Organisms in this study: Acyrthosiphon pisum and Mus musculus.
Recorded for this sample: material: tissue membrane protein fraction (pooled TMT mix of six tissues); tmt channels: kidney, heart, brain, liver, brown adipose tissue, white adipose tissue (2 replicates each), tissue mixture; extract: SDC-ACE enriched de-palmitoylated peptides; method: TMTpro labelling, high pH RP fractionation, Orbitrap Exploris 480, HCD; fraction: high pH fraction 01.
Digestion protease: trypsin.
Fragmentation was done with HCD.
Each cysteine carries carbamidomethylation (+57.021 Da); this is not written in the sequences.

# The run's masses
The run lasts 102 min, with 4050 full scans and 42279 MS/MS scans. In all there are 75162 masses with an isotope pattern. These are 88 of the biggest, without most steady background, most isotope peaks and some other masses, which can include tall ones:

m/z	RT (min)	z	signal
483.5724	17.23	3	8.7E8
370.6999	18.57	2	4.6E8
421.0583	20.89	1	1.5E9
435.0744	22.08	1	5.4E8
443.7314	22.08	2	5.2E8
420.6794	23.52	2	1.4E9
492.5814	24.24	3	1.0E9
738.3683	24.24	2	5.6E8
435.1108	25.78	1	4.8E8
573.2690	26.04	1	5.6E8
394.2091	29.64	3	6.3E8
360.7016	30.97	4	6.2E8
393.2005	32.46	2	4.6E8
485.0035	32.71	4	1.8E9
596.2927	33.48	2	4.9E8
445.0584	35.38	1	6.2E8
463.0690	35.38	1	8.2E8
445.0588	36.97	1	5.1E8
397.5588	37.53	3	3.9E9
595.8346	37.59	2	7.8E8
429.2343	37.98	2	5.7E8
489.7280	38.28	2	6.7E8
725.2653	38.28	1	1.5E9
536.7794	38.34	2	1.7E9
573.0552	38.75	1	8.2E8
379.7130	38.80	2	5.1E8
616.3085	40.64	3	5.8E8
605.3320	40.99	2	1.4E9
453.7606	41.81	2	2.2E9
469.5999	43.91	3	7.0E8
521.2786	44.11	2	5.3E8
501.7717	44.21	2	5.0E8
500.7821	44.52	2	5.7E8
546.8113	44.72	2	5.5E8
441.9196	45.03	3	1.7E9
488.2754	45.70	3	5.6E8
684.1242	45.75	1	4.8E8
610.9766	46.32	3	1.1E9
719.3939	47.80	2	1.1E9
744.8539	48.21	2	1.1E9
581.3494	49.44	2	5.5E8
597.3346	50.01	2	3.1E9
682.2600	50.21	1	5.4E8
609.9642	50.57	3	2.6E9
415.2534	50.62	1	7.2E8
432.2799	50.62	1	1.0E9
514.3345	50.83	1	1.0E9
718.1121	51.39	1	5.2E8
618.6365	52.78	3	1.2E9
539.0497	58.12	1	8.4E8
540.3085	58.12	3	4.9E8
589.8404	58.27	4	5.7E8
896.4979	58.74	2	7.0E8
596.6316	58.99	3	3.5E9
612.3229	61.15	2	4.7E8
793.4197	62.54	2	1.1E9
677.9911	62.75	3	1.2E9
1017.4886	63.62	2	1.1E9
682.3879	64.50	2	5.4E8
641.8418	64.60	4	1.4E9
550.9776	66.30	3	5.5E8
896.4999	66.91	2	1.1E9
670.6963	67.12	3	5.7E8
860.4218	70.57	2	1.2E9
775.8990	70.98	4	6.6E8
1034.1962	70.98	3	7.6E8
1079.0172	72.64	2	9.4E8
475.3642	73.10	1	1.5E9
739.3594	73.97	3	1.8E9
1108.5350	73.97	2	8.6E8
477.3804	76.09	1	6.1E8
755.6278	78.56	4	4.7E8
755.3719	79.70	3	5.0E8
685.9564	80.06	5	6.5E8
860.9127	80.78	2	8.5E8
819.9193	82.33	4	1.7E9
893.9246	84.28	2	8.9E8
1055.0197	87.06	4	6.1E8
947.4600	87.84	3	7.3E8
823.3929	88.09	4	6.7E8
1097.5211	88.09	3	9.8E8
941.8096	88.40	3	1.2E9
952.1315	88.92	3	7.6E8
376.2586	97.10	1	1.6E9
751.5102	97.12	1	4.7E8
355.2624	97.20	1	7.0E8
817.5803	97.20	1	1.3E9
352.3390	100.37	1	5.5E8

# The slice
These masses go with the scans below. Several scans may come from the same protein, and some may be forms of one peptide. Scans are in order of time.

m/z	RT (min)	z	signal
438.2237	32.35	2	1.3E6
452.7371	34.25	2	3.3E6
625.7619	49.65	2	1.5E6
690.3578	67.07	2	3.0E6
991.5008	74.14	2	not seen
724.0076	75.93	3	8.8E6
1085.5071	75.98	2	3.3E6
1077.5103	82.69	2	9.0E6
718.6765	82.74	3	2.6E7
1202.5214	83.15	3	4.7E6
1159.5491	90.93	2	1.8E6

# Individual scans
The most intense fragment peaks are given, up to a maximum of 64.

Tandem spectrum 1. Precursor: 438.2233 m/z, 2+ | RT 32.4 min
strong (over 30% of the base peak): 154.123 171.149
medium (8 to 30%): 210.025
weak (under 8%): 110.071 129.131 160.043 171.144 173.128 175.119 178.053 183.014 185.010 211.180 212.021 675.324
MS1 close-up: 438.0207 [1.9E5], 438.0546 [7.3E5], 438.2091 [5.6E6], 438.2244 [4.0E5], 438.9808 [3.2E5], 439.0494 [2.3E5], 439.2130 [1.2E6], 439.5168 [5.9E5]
Labelled peaks: 173.128 is a2, 175.119 is y1, 675.324 is y6
Proposed sequence: SLGCVPSR (low)
Protein: Dystrobrevin beta (Dtnb, O70585), if the peptide is right

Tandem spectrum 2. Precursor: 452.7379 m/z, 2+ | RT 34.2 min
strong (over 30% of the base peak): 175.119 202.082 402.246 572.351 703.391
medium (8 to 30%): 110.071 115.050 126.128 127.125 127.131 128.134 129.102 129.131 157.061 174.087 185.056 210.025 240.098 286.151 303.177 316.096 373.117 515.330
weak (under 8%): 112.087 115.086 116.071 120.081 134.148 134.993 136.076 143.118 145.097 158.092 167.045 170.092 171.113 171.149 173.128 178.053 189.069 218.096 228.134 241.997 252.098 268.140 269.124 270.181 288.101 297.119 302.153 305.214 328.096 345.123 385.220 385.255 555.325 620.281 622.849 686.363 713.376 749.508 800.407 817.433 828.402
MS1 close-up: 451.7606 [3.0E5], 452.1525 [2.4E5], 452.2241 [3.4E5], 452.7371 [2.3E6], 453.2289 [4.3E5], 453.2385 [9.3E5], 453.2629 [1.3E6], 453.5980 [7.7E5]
Labelled peaks: 112.087 is immonium R-NH3, 143.118 is internal GL-CO, 158.092 is y1-NH3, 171.113 is internal GL, 174.087 is a2, 175.119 is y1, 185.056 is b2-NH3, 189.069 is internal MG, 202.082 is b2, 228.134 is internal VQ, 270.181 is internal GLV, 286.151 is y2-NH3, 302.153 is internal MGL, 303.177 is y2, 316.096 is b3-NH3, 373.117 is b4-NH3, 385.220 is y3-NH3, 402.246 is y3, 515.330 is y4, 555.325 is y5-NH3, 572.351 is y5, 686.363 is y6-NH3, 703.391 is y6, 800.407 is y7-NH3, 817.433 is y7
Proposed sequence: SNMGLVQR (high)
Protein: H(+)/Cl(-) exchange transporter 7 (Clcn7, O70496)

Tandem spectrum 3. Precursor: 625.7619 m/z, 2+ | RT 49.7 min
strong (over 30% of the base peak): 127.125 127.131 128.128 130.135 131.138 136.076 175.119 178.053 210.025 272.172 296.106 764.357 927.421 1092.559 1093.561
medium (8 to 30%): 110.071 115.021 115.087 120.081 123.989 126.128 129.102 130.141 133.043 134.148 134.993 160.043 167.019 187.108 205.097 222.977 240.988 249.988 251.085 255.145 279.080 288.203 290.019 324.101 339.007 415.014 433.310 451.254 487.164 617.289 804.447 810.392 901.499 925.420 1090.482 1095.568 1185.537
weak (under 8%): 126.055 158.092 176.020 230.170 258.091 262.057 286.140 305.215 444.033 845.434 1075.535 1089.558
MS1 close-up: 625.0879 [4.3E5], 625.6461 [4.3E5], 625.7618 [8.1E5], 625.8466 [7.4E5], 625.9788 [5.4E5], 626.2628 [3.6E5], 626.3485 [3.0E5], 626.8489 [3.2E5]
Labelled peaks: 120.081 is immonium F, 133.043 is a1, 136.076 is immonium Y, 158.092 is y1-NH3, 175.119 is y1, 255.145 is y2-NH3, 272.172 is y2, 296.106 is a2, 324.101 is b2, 487.164 is b3, 617.289 is y5, 764.357 is y6, 927.421 is y7, 1090.482 is y8
Proposed sequence: CYYFSEEPR (high)
Protein: C-type lectin domain family 2 member L (Clec2l, P0C7M9)

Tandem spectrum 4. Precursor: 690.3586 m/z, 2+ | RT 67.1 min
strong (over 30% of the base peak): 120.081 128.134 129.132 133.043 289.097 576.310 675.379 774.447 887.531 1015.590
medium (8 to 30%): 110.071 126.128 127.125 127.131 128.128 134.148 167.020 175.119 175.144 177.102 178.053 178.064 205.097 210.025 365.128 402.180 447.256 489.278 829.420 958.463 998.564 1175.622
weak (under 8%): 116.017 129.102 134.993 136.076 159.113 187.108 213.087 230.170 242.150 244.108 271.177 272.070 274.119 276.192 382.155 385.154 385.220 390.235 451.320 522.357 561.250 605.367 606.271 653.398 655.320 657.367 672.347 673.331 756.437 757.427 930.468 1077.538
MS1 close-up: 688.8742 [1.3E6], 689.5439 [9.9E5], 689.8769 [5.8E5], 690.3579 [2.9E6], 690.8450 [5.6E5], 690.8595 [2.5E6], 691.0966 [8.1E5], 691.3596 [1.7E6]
Labelled peaks: 120.081 is immonium F, 133.043 is immonium C(cam), 159.113 is internal VS-CO, 175.119 is y1, 177.102 is a2, 187.108 is internal VS, 205.097 is b2, 242.150 is internal QL, 271.177 is y2-NH3, 289.097 is internal CQ, 365.128 is b3, 385.220 is y3-NH3, 402.180 is internal CQL, 489.278 is y4, 576.310 is y5, 606.271 is b5, 657.367 is y6-H2O, 675.379 is y6, 756.437 is y7-H2O, 757.427 is y7-NH3, 774.447 is y7, 887.531 is y8, 998.564 is y9-NH3, 1015.590 is y9, 1175.622 is y10
Proposed sequence: GFCQLVVSSNLR (high)
Protein: Solute carrier family 12 member 7 (Slc12a7, Q9WVL3)

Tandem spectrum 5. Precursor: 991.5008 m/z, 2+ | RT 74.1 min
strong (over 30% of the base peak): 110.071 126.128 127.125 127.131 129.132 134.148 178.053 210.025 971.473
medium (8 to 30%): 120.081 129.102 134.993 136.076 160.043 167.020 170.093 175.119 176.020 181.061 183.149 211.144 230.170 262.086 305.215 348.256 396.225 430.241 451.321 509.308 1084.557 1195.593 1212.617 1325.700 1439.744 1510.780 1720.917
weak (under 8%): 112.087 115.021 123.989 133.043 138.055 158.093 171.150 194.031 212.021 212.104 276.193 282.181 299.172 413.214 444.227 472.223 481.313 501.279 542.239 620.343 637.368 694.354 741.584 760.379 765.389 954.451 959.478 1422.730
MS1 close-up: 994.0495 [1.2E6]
Labelled peaks: 112.087 is immonium R-NH3, 133.043 is immonium C(cam), 158.093 is y1-NH3, 175.119 is y1, 262.086 is b2, 282.181 is internal PLA, 299.172 is internal LAN, 396.225 is internal PLAN, 413.214 is y4-NH3, 430.241 is y4, 444.227 is a4, 472.223 is b4, 509.308 is internal PLANL, 542.239 is internal PNCGL, 637.368 is internal PLANLQ, 760.379 is y7, 954.451 is y9-NH3, 971.473 is y9, 1084.557 is y10, 1195.593 is y11-NH3, 1212.617 is y11, 1325.700 is y12, 1439.744 is y13, 1510.780 is y14, 1720.917 is y16
Proposed sequence: NM[+15.9949]PLANLQIPNCGLPSAR (high)
Protein: BDNF/NT-3 growth factors receptor (Ntrk2, P15209)

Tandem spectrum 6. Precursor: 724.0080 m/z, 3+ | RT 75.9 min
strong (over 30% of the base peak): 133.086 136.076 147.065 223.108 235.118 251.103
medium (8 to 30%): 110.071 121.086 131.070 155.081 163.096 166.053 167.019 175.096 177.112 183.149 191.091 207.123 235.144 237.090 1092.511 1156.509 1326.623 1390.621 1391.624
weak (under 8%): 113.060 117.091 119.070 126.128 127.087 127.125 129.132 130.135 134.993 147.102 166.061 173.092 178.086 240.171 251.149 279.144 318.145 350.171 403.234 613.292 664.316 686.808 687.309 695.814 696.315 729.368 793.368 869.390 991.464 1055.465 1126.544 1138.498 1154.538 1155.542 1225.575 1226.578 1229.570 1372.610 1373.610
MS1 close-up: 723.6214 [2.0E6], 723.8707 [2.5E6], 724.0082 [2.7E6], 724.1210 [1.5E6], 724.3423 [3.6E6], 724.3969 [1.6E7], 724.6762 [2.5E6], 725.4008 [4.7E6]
Labelled peaks: 110.071 is immonium H, 136.076 is immonium Y, 166.053 is y1, 173.092 is y2-CH4SO, 223.108 is a2, 237.090 is y2, 251.103 is b2, 318.145 is internal YGP, 350.171 is b3, 686.808 is y11-H2O++, 687.309 is y11-H2O++ isotope, 695.814 is y11++, 696.315 is y11++ isotope, 729.368 is y6-CH4SO, 793.368 is y6, 991.464 is y8-CH4SO, 1055.465 is y8, 1092.511 is y9-CH4SO, 1138.498 is y9-H2O, 1156.509 is y9, 1229.570 is y10-CH4SO, 1326.623 is y11-CH4SO, 1372.610 is y11-H2O, 1373.610 is y11-H2O isotope, 1390.621 is y11, 1391.624 is y11 isotope
Proposed sequence: SYVYGPIPHTFDRDWVAM[+15.9949] (fairly high)
Protein: Cytochrome c oxidase subunit 4 isoform 1, mitochondrial (Cox4i1, P19783)

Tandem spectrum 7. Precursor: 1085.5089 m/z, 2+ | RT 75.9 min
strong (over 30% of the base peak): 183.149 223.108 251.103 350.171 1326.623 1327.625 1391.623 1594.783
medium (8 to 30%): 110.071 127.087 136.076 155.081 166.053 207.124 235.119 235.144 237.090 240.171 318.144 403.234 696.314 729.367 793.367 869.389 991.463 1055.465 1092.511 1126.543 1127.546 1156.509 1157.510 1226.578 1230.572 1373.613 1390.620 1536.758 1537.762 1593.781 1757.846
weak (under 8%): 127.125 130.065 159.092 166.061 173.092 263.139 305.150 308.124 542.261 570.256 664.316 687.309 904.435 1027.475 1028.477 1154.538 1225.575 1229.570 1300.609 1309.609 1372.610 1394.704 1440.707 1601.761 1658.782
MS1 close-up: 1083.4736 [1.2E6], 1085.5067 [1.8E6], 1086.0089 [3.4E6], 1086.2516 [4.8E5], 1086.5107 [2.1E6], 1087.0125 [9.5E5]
The same neutral mass as scan 6, in a different charge state and at about the same time. Shared peaks include that scan's b2, b3, y1, y2, y6, y8, y9 and y11.
Labelled peaks: 110.071 is immonium H, 136.076 is immonium Y, 159.092 is immonium W, 166.053 is y1, 173.092 is y2-CH4SO, 223.108 is a2, 237.090 is y2, 251.103 is b2, 318.144 is internal YGP, 350.171 is b3, 542.261 is a5, 570.256 is b5, 729.367 is y6-CH4SO, 793.367 is y6, 991.463 is y8-CH4SO, 1055.465 is y8, 1092.511 is y9-CH4SO, 1156.509 is y9, 1157.510 is y9 isotope, 1229.570 is y10-CH4SO, 1230.572 is y10-CH4SO isotope, 1326.623 is y11-CH4SO, 1327.625 is y11-CH4SO isotope, 1372.610 is y11-H2O, 1390.620 is y11, 1536.758 is y13-CH4SO, 1593.781 is y14-CH4SO
Proposed sequence: SYVYGPIPHTFDRDWVAM[+15.9949] (high)
Protein: Cytochrome c oxidase subunit 4 isoform 1, mitochondrial (Cox4i1, P19783)

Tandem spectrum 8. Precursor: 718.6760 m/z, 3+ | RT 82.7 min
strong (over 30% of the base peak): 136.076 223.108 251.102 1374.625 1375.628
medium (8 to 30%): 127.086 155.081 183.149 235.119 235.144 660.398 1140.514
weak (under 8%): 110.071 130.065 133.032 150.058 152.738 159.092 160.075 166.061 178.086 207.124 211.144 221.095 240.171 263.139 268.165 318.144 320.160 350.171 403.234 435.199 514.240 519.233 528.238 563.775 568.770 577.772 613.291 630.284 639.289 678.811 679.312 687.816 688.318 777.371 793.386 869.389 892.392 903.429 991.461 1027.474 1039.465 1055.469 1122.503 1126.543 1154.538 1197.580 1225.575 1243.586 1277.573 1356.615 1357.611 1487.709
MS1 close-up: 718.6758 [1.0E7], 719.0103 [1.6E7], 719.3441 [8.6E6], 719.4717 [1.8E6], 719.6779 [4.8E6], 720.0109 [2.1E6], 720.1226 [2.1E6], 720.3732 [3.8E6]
Relative to scan 6, this peptide measures about 16.00 Da lighter. Shared peaks include scan 6's b2 and b3. Moved by the same mass: scan 6's y1 to 150.058, y2 to 221.095, y6 to 777.371, y8 to 1039.465, y9 to 1140.514.
Labelled peaks: 110.071 is immonium H, 127.086 is internal GP-CO, 136.076 is immonium Y, 150.058 is y1, 155.081 is internal GP, 159.092 is immonium W, 183.149 is internal PI-CO, 207.124 is internal PH-CO, 211.144 is internal PI, 221.095 is y2, 223.108 is a2, 235.119 is internal PH, 235.144 is internal YV-CO, 251.102 is b2, 263.139 is internal YV, 268.165 is internal GPI, 318.144 is internal YGP, 320.160 is y3, 350.171 is b3, 630.284 is y10-H2O++, 639.289 is y10++, 678.811 is y11-H2O++, 679.312 is y11-H2O++ isotope, 687.816 is y11++, 688.318 is y11++ isotope, 777.371 is y6, 892.392 is y7, 1039.465 is y8, 1122.503 is y9-H2O, 1140.514 is y9, 1277.573 is y10, 1356.615 is y11-H2O, 1357.611 is y11-H2O isotope, 1374.625 is y11, 1375.628 is y11 isotope, 1487.709 is y12
Proposed sequence: SYVYGPIPHTFDRDWVAM (high)
Protein: Cytochrome c oxidase subunit 4 isoform 1, mitochondrial (Cox4i1, P19783)

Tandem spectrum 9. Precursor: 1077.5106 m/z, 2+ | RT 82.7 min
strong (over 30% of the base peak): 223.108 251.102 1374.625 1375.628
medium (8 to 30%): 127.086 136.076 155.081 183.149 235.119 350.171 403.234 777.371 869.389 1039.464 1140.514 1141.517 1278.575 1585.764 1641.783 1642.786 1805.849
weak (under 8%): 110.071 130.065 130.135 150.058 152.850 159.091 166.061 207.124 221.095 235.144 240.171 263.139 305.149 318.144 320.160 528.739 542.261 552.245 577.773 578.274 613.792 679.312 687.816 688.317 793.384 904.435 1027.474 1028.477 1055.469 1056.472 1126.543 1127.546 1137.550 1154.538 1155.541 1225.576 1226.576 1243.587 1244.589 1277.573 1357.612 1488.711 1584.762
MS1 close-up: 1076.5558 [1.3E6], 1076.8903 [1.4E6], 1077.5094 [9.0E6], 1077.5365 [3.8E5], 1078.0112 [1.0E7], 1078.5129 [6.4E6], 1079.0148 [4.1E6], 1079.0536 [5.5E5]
The same neutral mass as scan 8, in a different charge state and at about the same time. Shared peaks include scan 8's y2, y3, y6, y8, y9, y10, y11 and y11++.
Labelled peaks: 110.071 is immonium H, 127.086 is internal GP-CO, 136.076 is immonium Y, 150.058 is y1, 155.081 is internal GP, 159.091 is immonium W, 207.124 is internal PH-CO, 221.095 is y2, 223.108 is a2, 235.119 is internal PH, 235.144 is internal YV-CO, 251.102 is b2, 263.139 is internal YV, 318.144 is internal YGP, 320.160 is y3, 350.171 is b3, 552.245 is b5-H2O, 687.816 is y11++, 777.371 is y6, 1039.464 is y8, 1140.514 is y9, 1141.517 is y9 isotope, 1277.573 is y10, 1278.575 is y10 isotope, 1374.625 is y11, 1584.762 is y13, 1641.783 is y14
Proposed sequence: SYVYGPIPHTFDRDWVAM (high)
Protein: Cytochrome c oxidase subunit 4 isoform 1, mitochondrial (Cox4i1, P19783)

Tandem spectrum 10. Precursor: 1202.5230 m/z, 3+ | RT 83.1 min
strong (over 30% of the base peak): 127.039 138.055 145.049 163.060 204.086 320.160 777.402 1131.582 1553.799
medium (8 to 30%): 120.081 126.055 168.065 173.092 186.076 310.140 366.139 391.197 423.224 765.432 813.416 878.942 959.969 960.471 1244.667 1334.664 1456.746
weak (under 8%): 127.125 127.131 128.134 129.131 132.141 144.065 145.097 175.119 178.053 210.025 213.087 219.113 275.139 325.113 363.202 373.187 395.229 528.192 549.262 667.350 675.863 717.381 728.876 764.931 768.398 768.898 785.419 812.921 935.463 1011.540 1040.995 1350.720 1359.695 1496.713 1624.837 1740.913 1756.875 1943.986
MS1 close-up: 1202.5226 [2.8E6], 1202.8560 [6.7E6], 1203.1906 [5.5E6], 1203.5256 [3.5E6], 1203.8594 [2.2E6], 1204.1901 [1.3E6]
Labelled peaks: 120.081 is immonium F, 138.055 is ox HexNAc fragment, 144.065 is ox HexNAc fragment, 145.097 is a2, 168.065 is ox HexNAc-2H2O, 173.092 is b2, 175.119 is y1, 186.076 is ox HexNAc-H2O, 204.086 is ox HexNAc, 310.140 is internal PPD, 320.160 is b3, 363.202 is a4, 366.139 is ox HexHexNAc, 373.187 is b4-H2O, 391.197 is b4, 423.224 is internal PPDI, 528.192 is ox Hex2HexNAc, 667.350 is y12-NH3++, 675.863 is y12++, 785.419 is a8, 813.416 is b8, 1350.720 is y12, 1740.913 is Y0, 1943.986 is Y1
Proposed sequence: TAFAPPDIPVCLLGN[+1864.6342]R (fairly high)
Protein: Solute carrier family 12 member 7 (Slc12a7, Q9WVL3)

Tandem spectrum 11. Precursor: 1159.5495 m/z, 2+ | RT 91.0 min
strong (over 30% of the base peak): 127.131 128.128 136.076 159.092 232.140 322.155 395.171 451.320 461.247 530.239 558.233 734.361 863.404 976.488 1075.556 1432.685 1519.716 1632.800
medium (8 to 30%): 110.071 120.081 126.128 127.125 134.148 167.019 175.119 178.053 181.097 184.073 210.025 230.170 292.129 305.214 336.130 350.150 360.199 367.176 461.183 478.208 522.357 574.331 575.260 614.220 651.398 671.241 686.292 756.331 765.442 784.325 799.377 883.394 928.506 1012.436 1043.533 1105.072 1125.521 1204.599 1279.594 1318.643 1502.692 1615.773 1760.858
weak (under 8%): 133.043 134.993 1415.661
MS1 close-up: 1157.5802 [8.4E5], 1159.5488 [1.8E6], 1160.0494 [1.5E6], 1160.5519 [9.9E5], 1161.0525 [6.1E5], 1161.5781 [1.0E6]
Labelled peaks: 133.043 is immonium C(cam), 136.076 is immonium Y, 159.092 is immonium W, 175.119 is y1, 181.097 is a2, 232.140 is y2, 292.129 is internal YQ, 322.155 is internal WY-CO, 350.150 is internal WY, 360.199 is y3, 367.176 is a3, 395.171 is b3, 461.247 is y4, 478.208 is internal WYQ, 530.239 is a4, 558.233 is b4, 574.331 is y5, 575.260 is internal PWYQ, 686.292 is b5, 734.361 is y6, 799.377 is b6, 863.404 is y7, 976.488 is y8, 1075.556 is y9, 1204.599 is y10, 1318.643 is y11, 1415.661 is y12-NH3, 1432.685 is y12, 1502.692 is y13-NH3, 1519.716 is y13, 1615.773 is y14-NH3, 1632.800 is y14, 1760.858 is y15
Proposed sequence: [-17.0265]-QPWYQLSNNEVIECITQGR (high)
Protein: BDNF/NT-3 growth factors receptor (Ntrk2, P15209)

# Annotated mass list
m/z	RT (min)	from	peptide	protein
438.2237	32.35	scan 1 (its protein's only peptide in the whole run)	SLGCVPSR (uncertain)	Dtnb, if the peptide is right (rests on one peptide)
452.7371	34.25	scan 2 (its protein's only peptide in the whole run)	SNMGLVQR	Clcn7 (rests on one peptide)
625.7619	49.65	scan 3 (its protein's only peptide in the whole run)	CYYFSEEPR	Clec2l (rests on one peptide)
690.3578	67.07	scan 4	GFCQLVVSSNLR	Slc12a7
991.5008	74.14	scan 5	NM[+15.9949]PLANLQIPNCGLPSAR	Ntrk2
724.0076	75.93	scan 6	SYVYGPIPHTFDRDWVAM[+15.9949]	Cox4i1
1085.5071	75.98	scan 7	SYVYGPIPHTFDRDWVAM[+15.9949]	Cox4i1
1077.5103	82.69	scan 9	SYVYGPIPHTFDRDWVAM	Cox4i1
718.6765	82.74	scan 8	SYVYGPIPHTFDRDWVAM	Cox4i1
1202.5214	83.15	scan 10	TAFAPPDIPVCLLGN[+1864.6342]R	Slc12a7
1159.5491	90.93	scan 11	[-17.0265]-QPWYQLSNNEVIECITQGR	Ntrk2

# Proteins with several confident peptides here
- Scans 4 and 10: 2 peptides of Solute carrier family 12 member 7 (Slc12a7, Q9WVL3). These scans cover residues 298-313 and 760-771 of its 1083 residues.
- Scans 5 and 11: 2 peptides of BDNF/NT-3 growth factors receptor (Ntrk2, P15209). These scans cover residues 183-200 and 751-769 of its 821 residues.